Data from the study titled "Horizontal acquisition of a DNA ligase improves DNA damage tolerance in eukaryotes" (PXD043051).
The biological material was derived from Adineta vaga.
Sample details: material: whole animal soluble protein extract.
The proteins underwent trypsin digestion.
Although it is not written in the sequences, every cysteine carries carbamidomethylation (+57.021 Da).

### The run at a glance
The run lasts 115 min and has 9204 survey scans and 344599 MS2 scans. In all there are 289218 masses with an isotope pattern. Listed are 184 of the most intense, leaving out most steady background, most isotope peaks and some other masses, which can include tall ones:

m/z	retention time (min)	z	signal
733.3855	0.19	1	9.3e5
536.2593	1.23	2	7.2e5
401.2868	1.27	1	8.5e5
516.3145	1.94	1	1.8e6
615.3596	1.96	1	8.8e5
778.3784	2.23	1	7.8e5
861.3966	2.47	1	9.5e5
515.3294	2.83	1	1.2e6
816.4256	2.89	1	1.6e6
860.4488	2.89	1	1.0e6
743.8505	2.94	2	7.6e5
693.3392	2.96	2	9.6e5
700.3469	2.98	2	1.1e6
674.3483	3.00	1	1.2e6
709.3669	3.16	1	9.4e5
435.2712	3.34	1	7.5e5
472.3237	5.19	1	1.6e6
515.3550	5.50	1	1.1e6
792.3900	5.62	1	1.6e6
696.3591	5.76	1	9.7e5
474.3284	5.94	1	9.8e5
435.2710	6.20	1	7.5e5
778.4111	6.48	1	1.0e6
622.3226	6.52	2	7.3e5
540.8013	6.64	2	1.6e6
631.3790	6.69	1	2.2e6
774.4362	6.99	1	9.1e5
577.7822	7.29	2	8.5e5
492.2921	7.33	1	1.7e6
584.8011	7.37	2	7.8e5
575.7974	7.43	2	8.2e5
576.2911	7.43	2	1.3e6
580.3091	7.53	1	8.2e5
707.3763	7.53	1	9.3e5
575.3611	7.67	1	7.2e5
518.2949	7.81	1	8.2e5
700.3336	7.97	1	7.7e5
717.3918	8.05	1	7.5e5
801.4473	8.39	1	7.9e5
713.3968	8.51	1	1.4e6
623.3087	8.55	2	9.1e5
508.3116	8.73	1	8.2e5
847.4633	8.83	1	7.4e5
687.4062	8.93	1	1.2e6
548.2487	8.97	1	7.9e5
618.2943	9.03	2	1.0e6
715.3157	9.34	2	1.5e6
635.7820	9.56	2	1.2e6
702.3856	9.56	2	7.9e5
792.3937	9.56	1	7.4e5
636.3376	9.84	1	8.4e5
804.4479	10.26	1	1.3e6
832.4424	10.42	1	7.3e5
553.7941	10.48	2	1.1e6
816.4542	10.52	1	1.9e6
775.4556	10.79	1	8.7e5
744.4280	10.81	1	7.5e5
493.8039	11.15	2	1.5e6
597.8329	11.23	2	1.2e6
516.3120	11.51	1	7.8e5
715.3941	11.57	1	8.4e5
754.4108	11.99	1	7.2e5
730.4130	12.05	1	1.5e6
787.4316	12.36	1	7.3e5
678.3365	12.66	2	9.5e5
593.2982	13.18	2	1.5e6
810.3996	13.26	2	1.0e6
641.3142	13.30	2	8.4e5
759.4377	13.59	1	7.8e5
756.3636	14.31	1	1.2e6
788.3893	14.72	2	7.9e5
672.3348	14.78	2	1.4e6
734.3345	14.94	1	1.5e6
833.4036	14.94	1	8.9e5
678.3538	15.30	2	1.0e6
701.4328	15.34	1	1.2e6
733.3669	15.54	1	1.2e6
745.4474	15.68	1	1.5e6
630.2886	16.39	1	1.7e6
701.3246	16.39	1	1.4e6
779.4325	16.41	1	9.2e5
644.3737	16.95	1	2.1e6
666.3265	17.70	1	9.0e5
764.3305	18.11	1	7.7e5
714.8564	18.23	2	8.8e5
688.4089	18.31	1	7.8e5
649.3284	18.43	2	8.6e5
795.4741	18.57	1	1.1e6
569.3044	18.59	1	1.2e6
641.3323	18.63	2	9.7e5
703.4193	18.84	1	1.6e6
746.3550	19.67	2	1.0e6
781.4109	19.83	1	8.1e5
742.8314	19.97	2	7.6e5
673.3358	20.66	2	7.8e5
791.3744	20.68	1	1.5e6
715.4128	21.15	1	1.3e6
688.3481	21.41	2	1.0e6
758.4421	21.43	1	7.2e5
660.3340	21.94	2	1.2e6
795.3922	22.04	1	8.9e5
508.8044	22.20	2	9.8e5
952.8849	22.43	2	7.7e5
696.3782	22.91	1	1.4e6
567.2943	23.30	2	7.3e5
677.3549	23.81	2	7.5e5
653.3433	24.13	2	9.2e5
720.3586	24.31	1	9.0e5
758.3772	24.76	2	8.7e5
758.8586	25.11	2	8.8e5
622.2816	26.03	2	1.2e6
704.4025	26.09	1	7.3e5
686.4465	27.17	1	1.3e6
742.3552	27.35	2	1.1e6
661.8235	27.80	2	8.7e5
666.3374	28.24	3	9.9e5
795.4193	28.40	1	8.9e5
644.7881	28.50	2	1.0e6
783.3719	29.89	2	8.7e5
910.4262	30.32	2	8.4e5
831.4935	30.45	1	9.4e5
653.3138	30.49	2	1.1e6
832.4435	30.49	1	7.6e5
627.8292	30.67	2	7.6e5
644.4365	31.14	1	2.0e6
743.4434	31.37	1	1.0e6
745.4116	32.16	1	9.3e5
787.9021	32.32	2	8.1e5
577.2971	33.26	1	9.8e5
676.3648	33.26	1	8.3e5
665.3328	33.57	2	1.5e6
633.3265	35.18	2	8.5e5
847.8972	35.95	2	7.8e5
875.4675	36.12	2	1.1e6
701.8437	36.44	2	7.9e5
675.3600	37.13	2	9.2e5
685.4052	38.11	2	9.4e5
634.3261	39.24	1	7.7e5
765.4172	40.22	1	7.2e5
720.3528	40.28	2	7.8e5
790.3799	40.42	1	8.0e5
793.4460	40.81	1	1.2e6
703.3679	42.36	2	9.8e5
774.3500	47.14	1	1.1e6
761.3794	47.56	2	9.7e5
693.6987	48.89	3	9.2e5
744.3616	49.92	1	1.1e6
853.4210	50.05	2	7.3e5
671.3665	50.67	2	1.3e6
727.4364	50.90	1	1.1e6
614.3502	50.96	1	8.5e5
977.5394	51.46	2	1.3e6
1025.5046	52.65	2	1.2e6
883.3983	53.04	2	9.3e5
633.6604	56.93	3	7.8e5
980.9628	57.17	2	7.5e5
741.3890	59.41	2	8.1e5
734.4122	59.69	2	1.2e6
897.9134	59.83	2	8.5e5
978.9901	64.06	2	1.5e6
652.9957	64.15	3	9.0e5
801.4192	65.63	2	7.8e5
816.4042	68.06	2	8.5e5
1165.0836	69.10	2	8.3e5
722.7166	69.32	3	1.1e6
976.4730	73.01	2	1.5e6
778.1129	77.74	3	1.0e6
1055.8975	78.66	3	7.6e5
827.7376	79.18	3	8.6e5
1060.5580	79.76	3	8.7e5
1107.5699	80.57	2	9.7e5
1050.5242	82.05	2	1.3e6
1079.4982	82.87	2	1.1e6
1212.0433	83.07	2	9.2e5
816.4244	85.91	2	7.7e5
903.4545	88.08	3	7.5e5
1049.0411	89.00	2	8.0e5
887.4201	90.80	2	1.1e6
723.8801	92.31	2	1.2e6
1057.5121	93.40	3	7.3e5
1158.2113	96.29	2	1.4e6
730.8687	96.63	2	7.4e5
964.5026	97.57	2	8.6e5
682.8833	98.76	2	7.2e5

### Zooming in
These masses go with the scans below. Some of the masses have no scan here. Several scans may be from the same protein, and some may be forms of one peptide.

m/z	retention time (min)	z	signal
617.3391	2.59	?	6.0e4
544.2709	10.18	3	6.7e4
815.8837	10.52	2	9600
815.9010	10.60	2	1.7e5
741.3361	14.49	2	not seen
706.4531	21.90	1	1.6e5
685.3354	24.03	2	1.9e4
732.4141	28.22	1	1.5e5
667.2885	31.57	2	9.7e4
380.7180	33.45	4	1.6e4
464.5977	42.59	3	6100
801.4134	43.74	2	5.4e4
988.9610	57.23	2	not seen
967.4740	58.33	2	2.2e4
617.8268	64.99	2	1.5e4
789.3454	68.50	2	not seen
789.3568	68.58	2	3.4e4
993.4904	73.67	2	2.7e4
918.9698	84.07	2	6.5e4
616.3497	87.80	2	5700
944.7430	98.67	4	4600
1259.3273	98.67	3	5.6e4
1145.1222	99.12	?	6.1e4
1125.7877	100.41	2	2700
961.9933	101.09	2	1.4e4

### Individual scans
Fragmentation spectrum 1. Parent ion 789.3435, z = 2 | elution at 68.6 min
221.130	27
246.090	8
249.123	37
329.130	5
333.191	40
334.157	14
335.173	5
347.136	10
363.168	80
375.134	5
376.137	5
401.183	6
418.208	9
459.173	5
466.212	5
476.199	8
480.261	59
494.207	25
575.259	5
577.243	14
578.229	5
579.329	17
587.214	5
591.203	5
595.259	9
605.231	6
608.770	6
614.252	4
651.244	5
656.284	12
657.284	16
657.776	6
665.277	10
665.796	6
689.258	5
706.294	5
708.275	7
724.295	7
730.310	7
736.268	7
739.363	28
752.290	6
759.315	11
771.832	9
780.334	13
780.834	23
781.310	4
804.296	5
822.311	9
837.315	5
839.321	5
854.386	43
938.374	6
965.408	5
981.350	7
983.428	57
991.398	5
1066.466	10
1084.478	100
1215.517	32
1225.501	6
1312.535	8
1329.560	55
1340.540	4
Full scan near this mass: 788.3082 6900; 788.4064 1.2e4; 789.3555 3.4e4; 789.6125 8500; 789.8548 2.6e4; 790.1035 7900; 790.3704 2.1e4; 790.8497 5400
Peak labels: no assignments
Top hit: none found

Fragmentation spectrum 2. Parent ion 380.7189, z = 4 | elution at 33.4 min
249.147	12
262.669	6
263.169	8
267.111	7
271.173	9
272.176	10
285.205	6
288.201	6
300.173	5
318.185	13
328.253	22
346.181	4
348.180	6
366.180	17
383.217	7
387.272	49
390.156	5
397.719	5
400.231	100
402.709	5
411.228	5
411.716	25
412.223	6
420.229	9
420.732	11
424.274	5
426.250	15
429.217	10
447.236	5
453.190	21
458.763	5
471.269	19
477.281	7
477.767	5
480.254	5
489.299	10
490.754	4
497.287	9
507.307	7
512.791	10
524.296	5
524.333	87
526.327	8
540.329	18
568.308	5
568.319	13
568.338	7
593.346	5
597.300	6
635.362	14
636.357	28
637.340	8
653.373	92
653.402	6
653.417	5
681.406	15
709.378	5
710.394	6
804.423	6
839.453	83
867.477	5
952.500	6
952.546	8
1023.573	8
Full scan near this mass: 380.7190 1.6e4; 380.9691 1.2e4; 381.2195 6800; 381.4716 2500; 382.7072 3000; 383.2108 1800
Peak labels:
- 249.147: b4²⁺
- 262.669: y4²⁺
- 267.111: int EH
- 271.173: y2-NH3
- 272.176: int LW-CO
- 285.205: b2
- 288.201: y2
- 300.173: int LW
- 318.185: y7³⁺
- 366.180: int EHV
- 387.272: y3
- 400.231: b3
- 411.228: y6-H2O²⁺
- 411.716: y6-NH3²⁺
- 420.229: y6²⁺
- 429.217: int LWE
- 453.190: int WEH
- 480.254: b4-NH3
- 497.287: b4
- 507.307: y4-NH3
- 524.333: y4
- 540.329: a5
- 568.319: b5
- 597.300: int PALWE
- 635.362: y5-H2O
- 636.357: y5-NH3
- 653.373: y5
- 681.406: b6
- 839.453: y6
- 867.477: b7
- 952.546: y7
- 1023.573: y8
Top hit: RKDPALWEHVLR
Match probability: 99%

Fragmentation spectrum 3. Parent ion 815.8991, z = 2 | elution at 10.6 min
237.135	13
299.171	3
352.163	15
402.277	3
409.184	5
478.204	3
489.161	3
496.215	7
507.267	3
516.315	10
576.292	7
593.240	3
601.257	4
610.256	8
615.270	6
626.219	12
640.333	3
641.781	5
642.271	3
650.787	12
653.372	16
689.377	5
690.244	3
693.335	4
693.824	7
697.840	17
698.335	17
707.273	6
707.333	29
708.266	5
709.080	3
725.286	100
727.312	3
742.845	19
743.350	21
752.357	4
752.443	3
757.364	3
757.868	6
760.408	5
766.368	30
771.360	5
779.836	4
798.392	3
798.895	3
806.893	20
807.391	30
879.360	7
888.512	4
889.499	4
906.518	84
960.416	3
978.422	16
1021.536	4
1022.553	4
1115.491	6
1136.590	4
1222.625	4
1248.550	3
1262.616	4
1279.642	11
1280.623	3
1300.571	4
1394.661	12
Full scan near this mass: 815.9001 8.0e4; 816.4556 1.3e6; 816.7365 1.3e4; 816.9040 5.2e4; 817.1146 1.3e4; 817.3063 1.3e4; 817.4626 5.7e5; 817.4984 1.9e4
Peak labels:
- 237.135: b2
- 299.171: int NAL
- 352.163: b3
- 402.277: y4
- 409.184: b4
- 478.204: b5-H2O
- 496.215: b5
- 516.315: y5
- 576.292: int PGVHNA
- 593.240: b6-NH3
- 610.256: b6
- 615.270: b12²⁺
- 640.333: y13²⁺
- 641.781: b13-H2O²⁺
- 642.271: b13-NH3²⁺
- 650.787: b13²⁺
- 653.372: y6
- 697.840: y14²⁺
- 698.335: b14-H2O²⁺
- 707.273: b7-H2O
- 707.333: b14²⁺
- 708.266: b7-NH3
- 725.286: b7
- 742.845: b15²⁺
- 743.350: b15²⁺ 13C
- 752.443: y7
- 757.364: y15-H2O²⁺
- 766.368: y15²⁺
- 806.893: p-H2O²⁺
- 807.391: p-NH3²⁺
- 879.360: b9
- 889.499: y9-NH3
- 906.518: y9
- 960.416: b10-H2O
- 978.422: b10
- 1021.536: y10
- 1115.491: b11
- 1222.625: y12
- 1262.616: y13-NH3
- 1279.642: y13
- 1300.571: b13
- 1394.661: y14
Top hit: VHDGSNDPGVHNALAK
Match probability: 99%

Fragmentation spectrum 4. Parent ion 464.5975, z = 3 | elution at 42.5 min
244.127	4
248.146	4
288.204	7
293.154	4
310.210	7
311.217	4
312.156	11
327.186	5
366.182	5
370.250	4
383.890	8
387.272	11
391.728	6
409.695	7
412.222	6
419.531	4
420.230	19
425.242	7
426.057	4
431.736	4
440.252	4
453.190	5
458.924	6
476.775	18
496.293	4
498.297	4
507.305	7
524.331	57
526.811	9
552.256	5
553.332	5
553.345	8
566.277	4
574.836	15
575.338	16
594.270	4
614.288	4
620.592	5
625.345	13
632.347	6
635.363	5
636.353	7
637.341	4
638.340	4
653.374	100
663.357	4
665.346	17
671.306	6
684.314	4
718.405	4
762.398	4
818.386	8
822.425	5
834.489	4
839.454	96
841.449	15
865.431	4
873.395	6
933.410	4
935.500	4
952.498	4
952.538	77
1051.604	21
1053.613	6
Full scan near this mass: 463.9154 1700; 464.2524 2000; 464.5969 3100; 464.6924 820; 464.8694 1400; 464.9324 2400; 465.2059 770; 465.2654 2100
Peak labels:
- 244.127: b2
- 288.204: y2
- 312.156: int DPV
- 370.250: y3-NH3
- 387.272: y3
- 420.230: y6²⁺
- 425.242: int DPVL
- 440.252: b4
- 453.190: int WEH
- 458.924: p-NH3³⁺
- 476.775: y7²⁺
- 496.293: int PVLW
- 507.305: y4-NH3
- 524.331: y4
- 552.256: int WEHV
- 553.332: b5
- 566.277: int LWEH
- 574.836: y9²⁺
- 575.338: y9²⁺ 13C
- 632.347: y10²⁺
- 635.363: y5-H2O
- 636.353: y5-NH3
- 653.374: y5
- 762.398: int PVLWEH
- 822.425: y6-NH3
- 839.454: y6
- 952.538: y7
- 1051.604: y8
Top hit: KDPVLWEHVLR
Match probability: 99%

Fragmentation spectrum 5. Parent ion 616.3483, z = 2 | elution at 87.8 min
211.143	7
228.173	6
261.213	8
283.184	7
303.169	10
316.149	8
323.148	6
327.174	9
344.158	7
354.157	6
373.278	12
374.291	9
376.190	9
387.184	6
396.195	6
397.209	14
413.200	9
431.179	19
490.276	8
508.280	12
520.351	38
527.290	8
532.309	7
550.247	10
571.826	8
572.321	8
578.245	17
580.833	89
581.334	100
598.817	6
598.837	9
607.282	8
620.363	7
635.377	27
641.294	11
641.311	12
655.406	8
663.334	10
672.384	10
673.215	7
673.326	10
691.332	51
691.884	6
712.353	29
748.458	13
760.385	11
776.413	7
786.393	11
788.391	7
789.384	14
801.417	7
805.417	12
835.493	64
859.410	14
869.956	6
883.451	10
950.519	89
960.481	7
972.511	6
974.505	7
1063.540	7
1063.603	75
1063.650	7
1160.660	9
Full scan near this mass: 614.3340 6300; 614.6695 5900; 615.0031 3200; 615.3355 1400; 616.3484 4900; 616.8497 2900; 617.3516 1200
Peak labels:
- 211.143: int PL
- 316.149: int LDS
- 373.278: y3
- 376.190: int LDF
- 397.209: b4
- 413.200: int PLDS
- 431.179: int DSLD
- 520.351: y4
- 532.309: y9²⁺
- 571.826: y10-H2O²⁺
- 572.321: y10-NH3²⁺
- 580.833: y10²⁺
- 581.334: y10²⁺ 13C
- 635.377: y5
- 641.311: int PLDSLD
- 712.353: b7
- 748.458: y6
- 835.493: y7
- 859.410: b8
- 950.519: y8
- 972.511: b9
- 1063.603: y9
- 1160.660: y10
Top hit: APLDSLDFLLK
Match probability: 99%

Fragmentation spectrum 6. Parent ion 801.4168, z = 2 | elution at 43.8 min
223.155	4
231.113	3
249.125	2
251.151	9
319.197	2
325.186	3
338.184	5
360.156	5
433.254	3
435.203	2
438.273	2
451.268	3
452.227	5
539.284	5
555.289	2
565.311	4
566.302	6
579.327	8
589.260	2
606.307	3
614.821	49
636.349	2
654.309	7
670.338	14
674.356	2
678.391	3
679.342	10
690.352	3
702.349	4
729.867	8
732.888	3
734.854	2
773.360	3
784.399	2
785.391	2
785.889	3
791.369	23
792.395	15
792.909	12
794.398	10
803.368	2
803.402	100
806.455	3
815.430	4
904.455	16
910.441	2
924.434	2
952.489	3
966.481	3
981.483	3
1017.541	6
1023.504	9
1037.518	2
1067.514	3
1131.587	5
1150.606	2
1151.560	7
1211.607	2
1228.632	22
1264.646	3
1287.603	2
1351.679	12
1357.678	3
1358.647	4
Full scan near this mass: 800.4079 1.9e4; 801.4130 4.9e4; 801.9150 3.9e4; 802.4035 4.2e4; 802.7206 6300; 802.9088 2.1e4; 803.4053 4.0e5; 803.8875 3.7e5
Peak labels:
- 338.184: y2
- 435.203: y3-NH3
- 452.227: y3
- 565.311: y4
- 674.356: y11-H2O²⁺
- 678.391: y5
- 806.455: y6
- 966.481: y7
- 1023.504: y8
- 1151.560: y9
- 1264.646: y10
Top hit: HPTLQGCQIINYR isolated at M+2
Match probability: 90%

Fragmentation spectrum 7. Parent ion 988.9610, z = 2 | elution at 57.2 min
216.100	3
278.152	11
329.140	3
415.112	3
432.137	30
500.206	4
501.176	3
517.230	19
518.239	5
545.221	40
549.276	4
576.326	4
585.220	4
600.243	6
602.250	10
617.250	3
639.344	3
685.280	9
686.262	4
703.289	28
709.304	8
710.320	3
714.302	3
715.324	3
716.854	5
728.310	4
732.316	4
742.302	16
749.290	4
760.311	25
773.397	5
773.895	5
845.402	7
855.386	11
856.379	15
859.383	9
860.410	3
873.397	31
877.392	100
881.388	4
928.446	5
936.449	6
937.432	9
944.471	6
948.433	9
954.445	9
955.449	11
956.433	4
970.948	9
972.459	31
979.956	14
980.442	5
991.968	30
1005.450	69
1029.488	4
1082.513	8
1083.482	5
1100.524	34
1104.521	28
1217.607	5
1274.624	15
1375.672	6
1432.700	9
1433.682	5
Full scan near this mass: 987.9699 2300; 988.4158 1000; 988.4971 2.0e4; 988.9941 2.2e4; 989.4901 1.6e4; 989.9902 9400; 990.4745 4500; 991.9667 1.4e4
Peak labels:
- 216.100: int GTG
- 278.152: y2
- 415.112: b4-NH3
- 432.137: b4
- 501.176: int PACGD
- 517.230: a5
- 545.221: b5
- 549.276: y5
- 585.220: b6-NH3
- 600.243: int PACGDV
- 602.250: b6
- 685.280: b7-H2O
- 686.262: b7-NH3
- 703.289: b7
- 709.304: y6
- 716.854: y15²⁺
- 732.316: a8
- 742.302: b8-H2O
- 760.311: b8
- 773.397: y16²⁺
- 773.895: y16²⁺ 13C
- 845.402: a9
- 855.386: b9-H2O
- 856.379: b9-NH3
- 859.383: y8-H2O
- 873.397: b9
- 877.392: y8
- 936.449: y19-H2O²⁺
- 944.471: a10
- 948.433: y9
- 954.445: b10-H2O
- 955.449: b10-NH3
- 972.459: b10
- 979.956: p-H2O²⁺
- 980.442: p-NH3²⁺
- 1005.450: y10
- 1029.488: b11
- 1082.513: b12-H2O
- 1100.524: b12
- 1104.521: y11
- 1217.607: y12
- 1274.624: y13
- 1375.672: y14
- 1432.700: y15
Top hit: SNDDIGTGLVGAPACGDVMK
Match probability: 99%

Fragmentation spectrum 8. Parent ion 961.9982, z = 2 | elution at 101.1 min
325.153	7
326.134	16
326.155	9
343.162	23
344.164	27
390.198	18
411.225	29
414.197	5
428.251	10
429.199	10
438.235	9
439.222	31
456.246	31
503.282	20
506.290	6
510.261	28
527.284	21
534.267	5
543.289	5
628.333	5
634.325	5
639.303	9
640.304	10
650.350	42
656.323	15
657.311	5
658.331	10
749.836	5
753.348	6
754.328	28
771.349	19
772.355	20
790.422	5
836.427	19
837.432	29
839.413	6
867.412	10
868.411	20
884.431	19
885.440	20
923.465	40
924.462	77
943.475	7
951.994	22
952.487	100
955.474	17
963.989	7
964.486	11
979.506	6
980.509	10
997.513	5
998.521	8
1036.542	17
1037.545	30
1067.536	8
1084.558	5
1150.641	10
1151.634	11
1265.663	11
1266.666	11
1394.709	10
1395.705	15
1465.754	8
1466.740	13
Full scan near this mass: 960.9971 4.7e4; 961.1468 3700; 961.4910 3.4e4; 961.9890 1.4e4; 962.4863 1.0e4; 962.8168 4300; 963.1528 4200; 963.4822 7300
Peak labels:
- 325.153: b3-H2O
- 326.134: b3-NH3
- 343.162: b3
- 428.251: a4
- 429.199: int DIAE
- 438.235: b4-H2O
- 439.222: b4-NH3
- 456.246: b4
- 510.261: b5-NH3
- 527.284: b5
- 628.333: a6
- 639.303: b6-NH3
- 640.304: b6-NH3 13C
- 656.323: b6
- 753.348: b7-H2O
- 754.328: b7-NH3
- 771.349: b7
- 772.355: b7 13C
- 867.412: b8-NH3
- 868.411: b8-NH3 13C
- 884.431: b8
- 885.440: b8 13C
- 924.462: y7
- 951.994: p-H2O²⁺
- 952.487: p-NH3²⁺
- 979.506: b9-H2O
- 980.509: b9-NH3
- 997.513: b9
- 998.521: b9 13C
- 1037.545: y8
- 1067.536: b10-NH3
- 1084.558: b10
- 1265.663: y10
- 1266.666: y10 13C
- 1394.709: y11
- 1395.705: y11 13C
Top hit: QVDIAEDLISWFLDEK isolated at M+2
Match probability: 90%

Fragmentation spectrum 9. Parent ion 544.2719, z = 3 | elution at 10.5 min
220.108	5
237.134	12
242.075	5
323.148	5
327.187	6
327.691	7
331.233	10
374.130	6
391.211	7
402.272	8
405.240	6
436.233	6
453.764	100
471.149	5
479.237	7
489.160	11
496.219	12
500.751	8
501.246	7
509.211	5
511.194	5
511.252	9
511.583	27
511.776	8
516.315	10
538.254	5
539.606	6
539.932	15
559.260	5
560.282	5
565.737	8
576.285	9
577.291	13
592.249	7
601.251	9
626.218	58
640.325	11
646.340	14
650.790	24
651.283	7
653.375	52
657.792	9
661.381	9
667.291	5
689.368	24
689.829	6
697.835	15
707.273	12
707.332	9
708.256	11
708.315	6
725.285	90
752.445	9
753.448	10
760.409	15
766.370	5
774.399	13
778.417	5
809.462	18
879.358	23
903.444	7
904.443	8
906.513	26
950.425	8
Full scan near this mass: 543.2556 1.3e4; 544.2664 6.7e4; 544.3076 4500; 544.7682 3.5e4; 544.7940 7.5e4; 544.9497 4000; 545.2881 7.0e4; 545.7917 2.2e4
Same neutral mass as scan 3, at another charge and at about the same time. Shared peaks include that scan's y4, y5, y6, y7, y9, y13²⁺, y14²⁺ and y15²⁺.
Peak labels:
- 237.134: b2
- 323.148: int HNA
- 327.187: y6²⁺
- 331.233: y3
- 374.130: int DGSN
- 391.211: int PGVH
- 402.272: y4
- 405.240: y8²⁺
- 436.233: int HNAL
- 453.764: y9²⁺
- 496.219: b5
- 511.252: y15³⁺
- 516.315: y5
- 592.249: b6-H2O
- 640.325: y13²⁺
- 650.790: b13²⁺
- 653.375: y6
- 697.835: y14²⁺
- 707.273: b7-H2O
- 707.332: b14²⁺
- 708.256: b7-NH3
- 725.285: b7
- 752.445: y7
- 766.370: y15²⁺
- 809.462: y8
- 879.358: b9
- 906.513: y9
Top hit: VHDGSNDPGVHNALAK
Match probability: 99%

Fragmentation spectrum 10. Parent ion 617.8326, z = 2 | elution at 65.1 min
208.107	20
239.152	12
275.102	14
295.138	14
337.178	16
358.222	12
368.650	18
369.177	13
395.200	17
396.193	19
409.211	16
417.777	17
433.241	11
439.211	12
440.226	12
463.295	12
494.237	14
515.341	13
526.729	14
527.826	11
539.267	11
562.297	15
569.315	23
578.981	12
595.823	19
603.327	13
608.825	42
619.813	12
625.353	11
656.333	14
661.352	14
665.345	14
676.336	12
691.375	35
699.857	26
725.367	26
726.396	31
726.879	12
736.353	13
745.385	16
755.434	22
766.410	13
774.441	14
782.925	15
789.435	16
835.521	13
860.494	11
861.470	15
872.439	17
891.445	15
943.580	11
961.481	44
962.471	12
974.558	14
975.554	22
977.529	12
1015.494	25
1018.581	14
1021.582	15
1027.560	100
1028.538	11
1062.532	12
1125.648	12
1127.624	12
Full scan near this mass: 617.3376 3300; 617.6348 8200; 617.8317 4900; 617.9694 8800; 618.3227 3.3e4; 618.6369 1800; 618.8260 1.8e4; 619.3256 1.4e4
Peak labels:
- 208.107: b2-H2O
- 295.138: b3-H2O
- 396.193: b4
- 562.297: y5-NH3
- 608.825: p-H2O²⁺
- 656.333: b6
- 725.367: b7-H2O
- 726.396: y6
- 872.439: b8-H2O
- 961.481: b9
Top hit: QPST[Dehydrated]LFSFAVR
Match probability: 15%
Not ruled out: QPS[Dehydrated]TLFSFAVR, 10%
Localization is not certain.

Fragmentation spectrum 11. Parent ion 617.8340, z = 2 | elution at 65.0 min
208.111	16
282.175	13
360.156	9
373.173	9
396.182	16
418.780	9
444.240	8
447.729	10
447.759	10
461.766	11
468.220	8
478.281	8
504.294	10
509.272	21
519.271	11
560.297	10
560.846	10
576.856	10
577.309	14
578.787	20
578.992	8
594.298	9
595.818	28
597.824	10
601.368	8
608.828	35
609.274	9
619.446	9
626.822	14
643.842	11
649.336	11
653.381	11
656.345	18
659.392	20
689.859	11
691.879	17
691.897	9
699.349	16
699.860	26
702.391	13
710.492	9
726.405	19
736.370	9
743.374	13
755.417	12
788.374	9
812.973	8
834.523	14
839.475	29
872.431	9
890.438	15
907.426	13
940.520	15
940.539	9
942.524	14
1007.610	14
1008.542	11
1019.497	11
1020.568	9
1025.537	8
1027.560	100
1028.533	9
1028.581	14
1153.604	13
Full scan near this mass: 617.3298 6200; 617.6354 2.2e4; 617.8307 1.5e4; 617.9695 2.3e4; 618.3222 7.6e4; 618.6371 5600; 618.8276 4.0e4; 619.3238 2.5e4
Peak labels:
- 208.111: b2-H2O
- 396.182: b4
- 461.766: y8-H2O²⁺
- 509.272: b5
- 608.828: p-H2O²⁺
- 656.345: b6
- 726.405: y6
- 743.374: b7
- 839.475: y7
- 872.431: b8-H2O
- 890.438: b8
- 940.520: y8
Top hit: QPS[Dehydrated]TLFSFAVR
Match probability: 25%

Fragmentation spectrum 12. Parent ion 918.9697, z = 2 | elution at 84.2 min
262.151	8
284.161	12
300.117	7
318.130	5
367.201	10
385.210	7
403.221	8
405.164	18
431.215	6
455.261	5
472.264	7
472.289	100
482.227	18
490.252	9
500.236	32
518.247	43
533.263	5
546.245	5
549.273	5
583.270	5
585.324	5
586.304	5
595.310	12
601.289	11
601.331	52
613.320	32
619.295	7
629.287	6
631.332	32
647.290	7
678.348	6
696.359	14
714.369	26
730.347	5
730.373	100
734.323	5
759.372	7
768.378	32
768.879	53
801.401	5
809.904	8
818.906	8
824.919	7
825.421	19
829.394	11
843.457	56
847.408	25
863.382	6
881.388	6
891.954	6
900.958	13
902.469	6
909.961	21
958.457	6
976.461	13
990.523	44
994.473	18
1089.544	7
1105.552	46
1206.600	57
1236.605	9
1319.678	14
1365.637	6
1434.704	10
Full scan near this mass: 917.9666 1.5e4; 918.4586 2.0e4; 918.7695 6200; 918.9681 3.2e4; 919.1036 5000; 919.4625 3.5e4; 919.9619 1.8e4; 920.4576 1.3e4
Peak labels:
- 385.210: b4-H2O
- 403.221: b4
- 490.252: a5
- 500.236: b5-H2O
- 518.247: b5
- 613.320: b6-H2O
- 631.332: b6
- 909.961: p-H2O²⁺
- 1089.544: y9-H2O
- 1206.600: y10
- 1319.678: b12
- 1434.704: b13
Top hit: TTSIDIVEKFANDIDR
Match probability: 30%

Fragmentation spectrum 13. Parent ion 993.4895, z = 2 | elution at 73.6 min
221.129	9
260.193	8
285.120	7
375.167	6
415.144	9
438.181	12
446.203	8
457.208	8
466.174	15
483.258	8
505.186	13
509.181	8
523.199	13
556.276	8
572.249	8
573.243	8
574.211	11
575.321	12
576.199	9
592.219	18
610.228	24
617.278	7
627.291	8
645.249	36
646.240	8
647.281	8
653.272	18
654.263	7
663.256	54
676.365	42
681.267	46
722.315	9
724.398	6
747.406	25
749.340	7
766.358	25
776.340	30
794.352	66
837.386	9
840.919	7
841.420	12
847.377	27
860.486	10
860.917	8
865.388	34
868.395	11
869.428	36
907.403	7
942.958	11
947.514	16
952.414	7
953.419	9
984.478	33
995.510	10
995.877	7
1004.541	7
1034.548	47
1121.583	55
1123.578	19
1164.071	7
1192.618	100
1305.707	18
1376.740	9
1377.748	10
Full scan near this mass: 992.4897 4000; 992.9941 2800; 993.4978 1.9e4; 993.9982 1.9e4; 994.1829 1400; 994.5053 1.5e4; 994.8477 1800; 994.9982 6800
Peak labels:
- 221.129: a2
- 260.193: y2
- 438.181: a4
- 466.174: b4
- 505.186: b5-H2O
- 523.199: b5
- 575.321: y4
- 592.219: b6-H2O
- 610.228: b6
- 653.272: a7
- 663.256: b7-H2O
- 676.365: y5
- 681.267: b7
- 747.406: y6
- 766.358: a8
- 776.340: b8-H2O
- 794.352: b8
- 837.386: a9
- 840.919: y16²⁺
- 841.420: y16²⁺ 13C
- 847.377: b9-H2O
- 860.486: y7
- 860.917: y17-NH3²⁺
- 865.388: b9
- 869.428: y17²⁺
- 942.958: y18²⁺
- 947.514: y8
- 952.414: b10
- 984.478: p-H2O²⁺
- 1034.548: y9
- 1121.583: y10
- 1192.618: y11
- 1305.707: y12
- 1376.740: y13
- 1377.748: y13 13C
Top hit: TFGCGSAIASSSLATEWIK
Match probability: 99%

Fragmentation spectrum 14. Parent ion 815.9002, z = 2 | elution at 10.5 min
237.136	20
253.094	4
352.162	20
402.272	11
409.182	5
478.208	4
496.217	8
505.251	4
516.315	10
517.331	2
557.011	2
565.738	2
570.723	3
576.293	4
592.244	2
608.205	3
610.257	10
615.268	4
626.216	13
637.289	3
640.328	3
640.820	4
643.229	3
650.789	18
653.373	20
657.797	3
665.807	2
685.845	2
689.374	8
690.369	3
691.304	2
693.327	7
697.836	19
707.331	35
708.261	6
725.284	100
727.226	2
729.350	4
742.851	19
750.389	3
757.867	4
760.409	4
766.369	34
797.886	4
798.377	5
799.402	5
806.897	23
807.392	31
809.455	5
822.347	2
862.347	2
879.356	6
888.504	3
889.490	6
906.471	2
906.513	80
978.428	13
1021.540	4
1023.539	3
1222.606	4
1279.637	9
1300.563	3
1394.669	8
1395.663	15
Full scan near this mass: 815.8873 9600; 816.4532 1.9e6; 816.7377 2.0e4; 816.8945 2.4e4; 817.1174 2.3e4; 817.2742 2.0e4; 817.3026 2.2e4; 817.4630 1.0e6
The same precursor as scan 3 and at about the same time. Shared peaks include that scan's y9, y10, y12, y13, y13²⁺, y14, y14²⁺ and y15²⁺.
Peak labels:
- 237.136: b2
- 253.094: int HD
- 352.162: b3
- 402.272: y4
- 409.182: b4
- 478.208: b5-H2O
- 496.217: b5
- 505.251: int PGVHN
- 516.315: y5
- 576.293: int PGVHNA
- 592.244: b6-H2O
- 610.257: b6
- 615.268: b12²⁺
- 640.328: y13²⁺
- 650.789: b13²⁺
- 653.373: y6
- 697.836: y14²⁺
- 707.331: b14²⁺
- 708.261: b7-NH3
- 725.284: b7
- 742.851: b15²⁺
- 757.867: y15-NH3²⁺
- 766.369: y15²⁺
- 806.897: p-H2O²⁺
- 807.392: p-NH3²⁺
- 809.455: y8
- 822.347: b8
- 862.347: b9-NH3
- 879.356: b9
- 889.490: y9-NH3
- 906.513: y9
- 978.428: b10
- 1021.540: y10
- 1222.606: y12
- 1279.637: y13
- 1300.563: b13
- 1394.669: y14
- 1395.663: b14-H2O
Top hit: VHDGSNDPGVHNALAK
Match probability: 99%

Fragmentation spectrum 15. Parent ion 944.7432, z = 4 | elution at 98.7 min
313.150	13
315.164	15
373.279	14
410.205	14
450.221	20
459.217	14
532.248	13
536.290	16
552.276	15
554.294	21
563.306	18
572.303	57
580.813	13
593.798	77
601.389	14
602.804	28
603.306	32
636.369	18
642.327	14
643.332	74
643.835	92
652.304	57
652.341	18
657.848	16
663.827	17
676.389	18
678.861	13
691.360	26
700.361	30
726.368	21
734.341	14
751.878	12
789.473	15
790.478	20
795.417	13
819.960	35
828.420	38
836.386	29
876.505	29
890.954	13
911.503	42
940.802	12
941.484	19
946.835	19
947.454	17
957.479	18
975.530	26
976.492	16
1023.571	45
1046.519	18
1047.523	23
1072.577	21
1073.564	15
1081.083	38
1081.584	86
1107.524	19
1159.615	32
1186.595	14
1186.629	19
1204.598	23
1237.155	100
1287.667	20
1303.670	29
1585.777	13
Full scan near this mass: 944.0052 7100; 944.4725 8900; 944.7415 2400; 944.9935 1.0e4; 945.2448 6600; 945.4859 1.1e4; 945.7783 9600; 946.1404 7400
Peak labels:
- 450.221: y4
- 459.217: b4
- 554.294: b5-H2O
- 563.306: y5
- 572.303: b5
- 676.389: y6
- 700.361: b6
- 828.420: b7
- 957.479: b8-H2O
- 1186.595: b10-H2O
- 1204.598: b10
- 1303.670: b11
Top hit: TQQTIQQFQTVPPQPNQPSPLLQYFSTLLESSK isolated at M+2
Match probability: 70%
Not ruled out: TQQTIQQFQTVPPQPN[Deamidated]QPSPLLQYFSTLLESSK isolated at M+1, 10%
The 1 Da shift has two readings: isotope or deamidation.

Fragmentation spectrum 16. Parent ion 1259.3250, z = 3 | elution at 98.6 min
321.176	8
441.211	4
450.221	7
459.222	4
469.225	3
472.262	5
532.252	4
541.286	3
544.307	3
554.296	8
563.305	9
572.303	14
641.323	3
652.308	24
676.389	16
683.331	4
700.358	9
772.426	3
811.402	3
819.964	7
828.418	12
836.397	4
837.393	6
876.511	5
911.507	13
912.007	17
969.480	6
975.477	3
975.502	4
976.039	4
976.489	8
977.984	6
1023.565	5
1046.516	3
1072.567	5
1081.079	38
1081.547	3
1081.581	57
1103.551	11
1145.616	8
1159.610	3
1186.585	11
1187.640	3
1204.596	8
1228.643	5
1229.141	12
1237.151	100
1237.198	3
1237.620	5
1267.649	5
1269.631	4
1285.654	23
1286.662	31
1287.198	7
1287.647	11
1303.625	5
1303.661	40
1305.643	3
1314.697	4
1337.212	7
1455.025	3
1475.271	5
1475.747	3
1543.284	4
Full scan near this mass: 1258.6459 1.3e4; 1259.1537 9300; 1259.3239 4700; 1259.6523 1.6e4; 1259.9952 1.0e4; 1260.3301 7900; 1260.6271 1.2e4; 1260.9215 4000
Peak labels:
- 321.176: y3
- 441.211: b4-H2O
- 450.221: y4
- 459.222: b4
- 532.252: int QQFQ
- 544.307: a5
- 554.296: b5-H2O
- 563.305: y5
- 572.303: b5
- 676.389: y6
- 683.331: b6-NH3
- 700.358: b6
- 811.402: b7-NH3
- 828.418: b7
- 975.477: b8
- 976.489: b8 13C
- 1103.551: b9
- 1186.585: b10-H2O
- 1187.640: y21²⁺
- 1204.596: b10
- 1285.654: y23²⁺
- 1286.662: b11-NH3
- 1303.661: b11
Top hit: TQQTIQQFQTVPPQPNQPSPLLQYFSTLLESSK isolated at M+2
Match probability: 65%
Not ruled out: TQQTIQQFQTVPPQPNQPSPLLQ[Deamidated]YFSTLLESSK isolated at M+1, 15%; TQQTIQQFQTVPPQPN[Deamidated]QPSPLLQYFSTLLESSK isolated at M+1, 5%
The 1 Da shift has two readings: isotope or deamidation.

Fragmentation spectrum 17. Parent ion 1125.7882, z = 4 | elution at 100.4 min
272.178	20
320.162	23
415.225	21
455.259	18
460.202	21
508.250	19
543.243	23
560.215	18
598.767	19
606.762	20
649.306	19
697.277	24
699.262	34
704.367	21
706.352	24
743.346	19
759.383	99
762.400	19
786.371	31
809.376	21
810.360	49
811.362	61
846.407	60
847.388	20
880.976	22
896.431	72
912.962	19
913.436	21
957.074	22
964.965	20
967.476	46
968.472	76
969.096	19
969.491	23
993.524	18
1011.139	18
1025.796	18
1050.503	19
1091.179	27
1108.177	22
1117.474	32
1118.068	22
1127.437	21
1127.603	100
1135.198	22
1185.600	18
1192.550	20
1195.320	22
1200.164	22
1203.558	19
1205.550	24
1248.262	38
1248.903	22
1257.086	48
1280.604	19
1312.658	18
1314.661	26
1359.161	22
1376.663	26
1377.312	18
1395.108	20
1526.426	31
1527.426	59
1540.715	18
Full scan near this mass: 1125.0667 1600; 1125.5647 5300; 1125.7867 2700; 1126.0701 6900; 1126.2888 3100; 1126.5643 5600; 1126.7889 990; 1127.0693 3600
Peak labels: no assignments
Top hit: no confident match

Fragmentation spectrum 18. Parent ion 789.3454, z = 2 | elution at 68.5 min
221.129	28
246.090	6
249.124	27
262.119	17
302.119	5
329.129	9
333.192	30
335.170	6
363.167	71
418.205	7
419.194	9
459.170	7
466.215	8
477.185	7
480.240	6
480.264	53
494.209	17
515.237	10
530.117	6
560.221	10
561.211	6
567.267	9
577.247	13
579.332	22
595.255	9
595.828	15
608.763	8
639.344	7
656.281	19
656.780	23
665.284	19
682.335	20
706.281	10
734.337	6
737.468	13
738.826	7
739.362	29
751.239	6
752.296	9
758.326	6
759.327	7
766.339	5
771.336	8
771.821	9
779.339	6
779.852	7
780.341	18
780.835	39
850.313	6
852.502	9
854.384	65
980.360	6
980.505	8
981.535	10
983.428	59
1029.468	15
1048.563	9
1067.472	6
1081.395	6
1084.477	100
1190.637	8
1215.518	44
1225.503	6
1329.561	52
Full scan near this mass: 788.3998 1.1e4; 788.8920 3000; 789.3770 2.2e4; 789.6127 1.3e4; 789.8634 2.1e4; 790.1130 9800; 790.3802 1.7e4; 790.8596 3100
Peak labels:
- 221.129: a2
- 249.124: b2
- 262.119: int FN
- 333.192: y2
- 335.170: a3
- 363.167: b3
- 480.264: y3
- 656.281: y10-H2O²⁺
- 656.780: y10-H2O²⁺ 13C
- 665.284: y10²⁺
- 738.826: y11²⁺
- 780.341: p-H2O²⁺
- 780.835: p-NH3²⁺
- 1081.395: b9-NH3
- 1215.518: y9
- 1329.561: y10
Top hit: TFNM[Oxidation]AEDCIFWK
Match probability: 35%

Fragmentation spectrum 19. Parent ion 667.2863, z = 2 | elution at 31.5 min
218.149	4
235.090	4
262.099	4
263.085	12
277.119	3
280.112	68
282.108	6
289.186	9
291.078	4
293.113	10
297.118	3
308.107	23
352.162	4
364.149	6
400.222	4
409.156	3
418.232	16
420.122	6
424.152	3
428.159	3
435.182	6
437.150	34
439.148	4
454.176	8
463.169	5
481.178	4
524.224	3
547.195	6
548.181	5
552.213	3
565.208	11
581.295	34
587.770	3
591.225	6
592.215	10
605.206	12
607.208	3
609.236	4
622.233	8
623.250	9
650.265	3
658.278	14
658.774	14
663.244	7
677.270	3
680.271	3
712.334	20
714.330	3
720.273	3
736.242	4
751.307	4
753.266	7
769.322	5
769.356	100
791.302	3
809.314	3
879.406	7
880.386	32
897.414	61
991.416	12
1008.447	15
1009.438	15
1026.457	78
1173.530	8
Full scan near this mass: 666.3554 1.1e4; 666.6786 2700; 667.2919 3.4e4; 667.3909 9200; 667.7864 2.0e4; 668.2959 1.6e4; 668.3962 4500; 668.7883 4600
Peak labels:
- 218.149: y2
- 277.119: int FE
- 280.112: a2
- 289.186: y3
- 293.113: int YE
- 308.107: b2
- 364.149: int YEA
- 400.222: y4-H2O
- 409.156: a3
- 418.232: y4
- 424.152: int MYE
- 437.150: b3
- 481.178: int GMYE
- 547.195: b4-H2O
- 548.181: b4-NH3
- 565.208: b4
- 581.295: y5
- 605.206: b5-NH3
- 622.233: b5
- 658.278: p-H2O²⁺
- 658.774: p-NH3²⁺
- 712.334: y6
- 736.242: b6-NH3
- 753.266: b6
- 769.356: y7
- 879.406: y8-H2O
- 880.386: y8-NH3
- 897.414: y8
- 1008.447: y9-H2O
- 1009.438: y9-NH3
- 1026.457: y9
- 1173.530: y10
Top hit: CFEQGMYEAAK
Match probability: 99%

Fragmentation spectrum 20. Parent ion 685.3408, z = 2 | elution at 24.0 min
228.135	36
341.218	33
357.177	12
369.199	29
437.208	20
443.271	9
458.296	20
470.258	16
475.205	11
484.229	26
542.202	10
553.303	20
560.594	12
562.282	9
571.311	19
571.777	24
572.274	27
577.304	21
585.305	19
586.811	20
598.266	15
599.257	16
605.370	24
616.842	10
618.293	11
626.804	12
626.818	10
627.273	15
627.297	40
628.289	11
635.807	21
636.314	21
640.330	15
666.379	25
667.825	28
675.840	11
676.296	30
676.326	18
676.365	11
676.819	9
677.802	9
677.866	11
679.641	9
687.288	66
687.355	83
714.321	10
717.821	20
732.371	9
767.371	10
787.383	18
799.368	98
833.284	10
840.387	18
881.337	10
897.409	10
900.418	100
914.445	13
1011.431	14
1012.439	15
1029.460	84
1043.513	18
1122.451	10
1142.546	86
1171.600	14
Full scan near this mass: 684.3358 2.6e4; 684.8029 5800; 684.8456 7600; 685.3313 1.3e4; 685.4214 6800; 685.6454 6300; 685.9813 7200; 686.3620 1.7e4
Peak labels: no assignments
Top hit: not identified

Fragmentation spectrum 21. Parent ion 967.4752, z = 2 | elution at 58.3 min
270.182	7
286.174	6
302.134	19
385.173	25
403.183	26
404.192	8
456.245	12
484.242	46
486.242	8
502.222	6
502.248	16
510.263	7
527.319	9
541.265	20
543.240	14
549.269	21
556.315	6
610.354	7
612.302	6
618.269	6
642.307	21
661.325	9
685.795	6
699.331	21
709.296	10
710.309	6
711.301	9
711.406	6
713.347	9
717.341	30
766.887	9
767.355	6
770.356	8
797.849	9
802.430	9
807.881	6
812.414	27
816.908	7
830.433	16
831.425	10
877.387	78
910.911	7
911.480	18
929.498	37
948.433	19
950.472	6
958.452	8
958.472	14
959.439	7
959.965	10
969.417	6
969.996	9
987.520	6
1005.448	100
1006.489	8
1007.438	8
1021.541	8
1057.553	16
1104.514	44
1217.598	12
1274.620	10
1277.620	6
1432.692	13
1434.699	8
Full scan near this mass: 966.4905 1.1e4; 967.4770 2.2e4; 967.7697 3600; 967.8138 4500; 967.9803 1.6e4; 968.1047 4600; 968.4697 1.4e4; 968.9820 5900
Peak labels:
- 270.182: int GLV
- 302.134: b3
- 385.173: b4-H2O
- 403.183: b4
- 484.242: b5-H2O
- 502.248: b5
- 541.265: b6-H2O
- 549.269: y5
- 642.307: b7-H2O
- 699.331: b8-H2O
- 709.296: y6
- 717.341: b8
- 802.430: a9
- 812.414: b9-H2O
- 816.908: y17²⁺
- 830.433: b9
- 877.387: y8
- 911.480: b10-H2O
- 929.498: b10
- 948.433: y9
- 958.472: p-H2O²⁺
- 1005.448: y10
- 1057.553: b12
- 1104.514: y11
- 1217.598: y12
- 1274.620: y13
- 1432.692: y15
Top hit: SDVTVGTGLVGAPACGDVMK
Match probability: 99%

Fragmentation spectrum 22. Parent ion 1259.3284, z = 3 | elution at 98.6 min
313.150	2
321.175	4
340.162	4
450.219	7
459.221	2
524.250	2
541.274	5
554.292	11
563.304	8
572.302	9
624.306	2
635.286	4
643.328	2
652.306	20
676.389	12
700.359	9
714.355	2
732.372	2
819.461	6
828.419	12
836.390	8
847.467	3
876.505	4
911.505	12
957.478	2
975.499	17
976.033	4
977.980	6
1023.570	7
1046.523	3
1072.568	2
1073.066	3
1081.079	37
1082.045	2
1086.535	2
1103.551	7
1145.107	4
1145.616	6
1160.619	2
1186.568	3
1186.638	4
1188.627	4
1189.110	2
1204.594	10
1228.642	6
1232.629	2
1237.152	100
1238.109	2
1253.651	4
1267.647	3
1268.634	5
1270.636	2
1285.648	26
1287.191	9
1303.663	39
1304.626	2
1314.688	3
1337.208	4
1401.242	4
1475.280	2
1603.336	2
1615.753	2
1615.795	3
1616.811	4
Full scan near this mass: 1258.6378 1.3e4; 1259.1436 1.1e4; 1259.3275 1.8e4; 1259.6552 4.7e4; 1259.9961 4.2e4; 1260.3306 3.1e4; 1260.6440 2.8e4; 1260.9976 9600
Peak labels:
- 313.150: int QPS
- 321.175: y3
- 340.162: b3-H2O
- 450.219: y4
- 459.221: b4
- 524.250: int PNQPS
- 554.292: b5-H2O
- 563.304: y5
- 572.302: b5
- 643.328: y11-NH3²⁺
- 676.389: y6
- 700.359: b6
- 828.419: b7
- 957.478: b8-H2O
- 975.499: b8
- 1086.535: b9-NH3
- 1103.551: b9
- 1186.568: b10-H2O
- 1204.594: b10
- 1285.648: b11-H2O
- 1303.663: b11
Top hit: TQQTIQQFQTVPPQPNQPSPLLQYFSTLLESSK isolated at M+2
Match probability: 80%
Not ruled out: TQQTIQQFQTVPPQPN[Deamidated]QPSPLLQYFSTLLESSK isolated at M+1, 5%
The 1 Da shift has two readings: isotope or deamidation.

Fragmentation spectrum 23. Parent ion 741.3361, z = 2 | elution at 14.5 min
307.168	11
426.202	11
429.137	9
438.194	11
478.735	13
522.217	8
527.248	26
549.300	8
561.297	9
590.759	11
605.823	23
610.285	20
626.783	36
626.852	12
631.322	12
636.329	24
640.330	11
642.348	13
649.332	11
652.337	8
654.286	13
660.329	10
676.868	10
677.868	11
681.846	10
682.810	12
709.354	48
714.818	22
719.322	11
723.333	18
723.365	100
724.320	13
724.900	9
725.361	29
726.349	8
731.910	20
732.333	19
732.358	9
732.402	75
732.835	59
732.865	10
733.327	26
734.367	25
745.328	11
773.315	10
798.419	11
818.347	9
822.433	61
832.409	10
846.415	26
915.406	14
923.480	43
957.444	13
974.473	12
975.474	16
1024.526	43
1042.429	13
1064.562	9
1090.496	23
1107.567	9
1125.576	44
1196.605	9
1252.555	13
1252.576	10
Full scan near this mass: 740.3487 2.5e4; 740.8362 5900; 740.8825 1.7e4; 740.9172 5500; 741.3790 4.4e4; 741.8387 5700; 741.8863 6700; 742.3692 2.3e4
Peak labels:
- 478.735: y9-H2O²⁺
- 626.783: y11²⁺
- 652.337: y6
- 709.354: y7
- 732.333: p-H2O²⁺
- 732.835: p-NH3²⁺
- 745.328: a6
- 773.315: b6
- 846.415: y8
- 957.444: y9-NH3
- 974.473: y9
- 1042.429: b9-H2O
- 1252.555: y11
Top hit: TQYDQHGETFAGK
Match probability: 90%

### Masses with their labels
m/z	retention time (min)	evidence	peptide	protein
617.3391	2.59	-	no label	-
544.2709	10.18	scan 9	VHDGSNDPGVHNALAK	a variant or close relative of Clathrin heavy chain (A0A818KBX3)
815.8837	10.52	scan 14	VHDGSNDPGVHNALAK	a variant or close relative of Clathrin heavy chain (A0A818KBX3)
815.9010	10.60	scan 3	VHDGSNDPGVHNALAK	a variant or close relative of Clathrin heavy chain (A0A818KBX3)
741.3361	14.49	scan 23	TQYDQHGETFAGK	Uncharacterized protein (A0A818YKG3)
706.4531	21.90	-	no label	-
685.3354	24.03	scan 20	no label	-
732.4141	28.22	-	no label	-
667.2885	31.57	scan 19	CFEQGMYEAAK	a variant or close relative of Clathrin heavy chain (A0A818KBX3)
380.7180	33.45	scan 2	RKDPALWEHVLR	a variant or close relative of Clathrin heavy chain (A0A818KBX3)
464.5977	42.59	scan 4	KDPVLWEHVLR	a variant or close relative of Clathrin heavy chain (A0A818KBX3)
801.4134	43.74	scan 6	HPTLQGCQIINYR isolated at M+2	a variant or close relative of Clathrin heavy chain (A0A818KBX3)
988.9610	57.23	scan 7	SNDDIGTGLVGAPACGDVMK	NIF system FeS cluster assembly NifU N-terminal domain-containing protein (A0A818YUD2)
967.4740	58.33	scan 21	SDVTVGTGLVGAPACGDVMK	a variant or close relative of NIF system FeS cluster assembly NifU N-terminal domain-containing protein (A0A818YUD2)
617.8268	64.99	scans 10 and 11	QPS[Dehydrated]TLFSFAVR (only a guess)	a variant or close relative of Clathrin heavy chain (A0A818KBX3), if the peptide is right
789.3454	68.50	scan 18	TFNM[Oxidation]AEDCIFWK (only a guess)	a variant or close relative of Clathrin heavy chain (A0A818KBX3), if the peptide is right
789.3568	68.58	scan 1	no label	-
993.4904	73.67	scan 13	TFGCGSAIASSSLATEWIK	NIF system FeS cluster assembly NifU N-terminal domain-containing protein (A0A818YUD2)
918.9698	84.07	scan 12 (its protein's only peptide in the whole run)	TTSIDIVEKFANDIDR (only a guess)	Uncharacterized protein (A0A814Y7C3), if the peptide is right (rests on one peptide)
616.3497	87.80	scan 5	APLDSLDFLLK	Uncharacterized protein (A0A818YKG3)
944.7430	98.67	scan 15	TQQTIQQFQTVPPQPNQPSPLLQYFSTLLESSK isolated at M+2 (uncertain)	a variant or close relative of Clathrin heavy chain (A0A818KBX3), if the peptide is right
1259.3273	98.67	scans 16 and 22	TQQTIQQFQTVPPQPNQPSPLLQYFSTLLESSK isolated at M+2 (uncertain)	a variant or close relative of Clathrin heavy chain (A0A818KBX3)
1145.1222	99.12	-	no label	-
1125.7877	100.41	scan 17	no label	-
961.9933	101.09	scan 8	QVDIAEDLISWFLDEK isolated at M+2	a variant or close relative of Clathrin heavy chain (A0A818KBX3)

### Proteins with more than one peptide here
- Scans 2, 3, 4, 6, 8, 9, 14, 16, 19 and 22: 7 peptides of Clathrin heavy chain (IZO911_LOCUS37828, A0A818KBX3, Adineta steineri) or of its close relatives. Scans 10, 11, 15 and 18 may belong here too.
- Scans 5 and 23: 2 peptides of Uncharacterized protein (IZO911_LOCUS23140, A0A818YKG3, Adineta steineri). These scans cover residues 74-97 of its 174 residues.
- Scans 7, 13 and 21: 3 peptides of NIF system FeS cluster assembly NifU N-terminal domain-containing protein (OKA104_LOCUS16154, A0A818YUD2, Adineta steineri) or of its close relatives.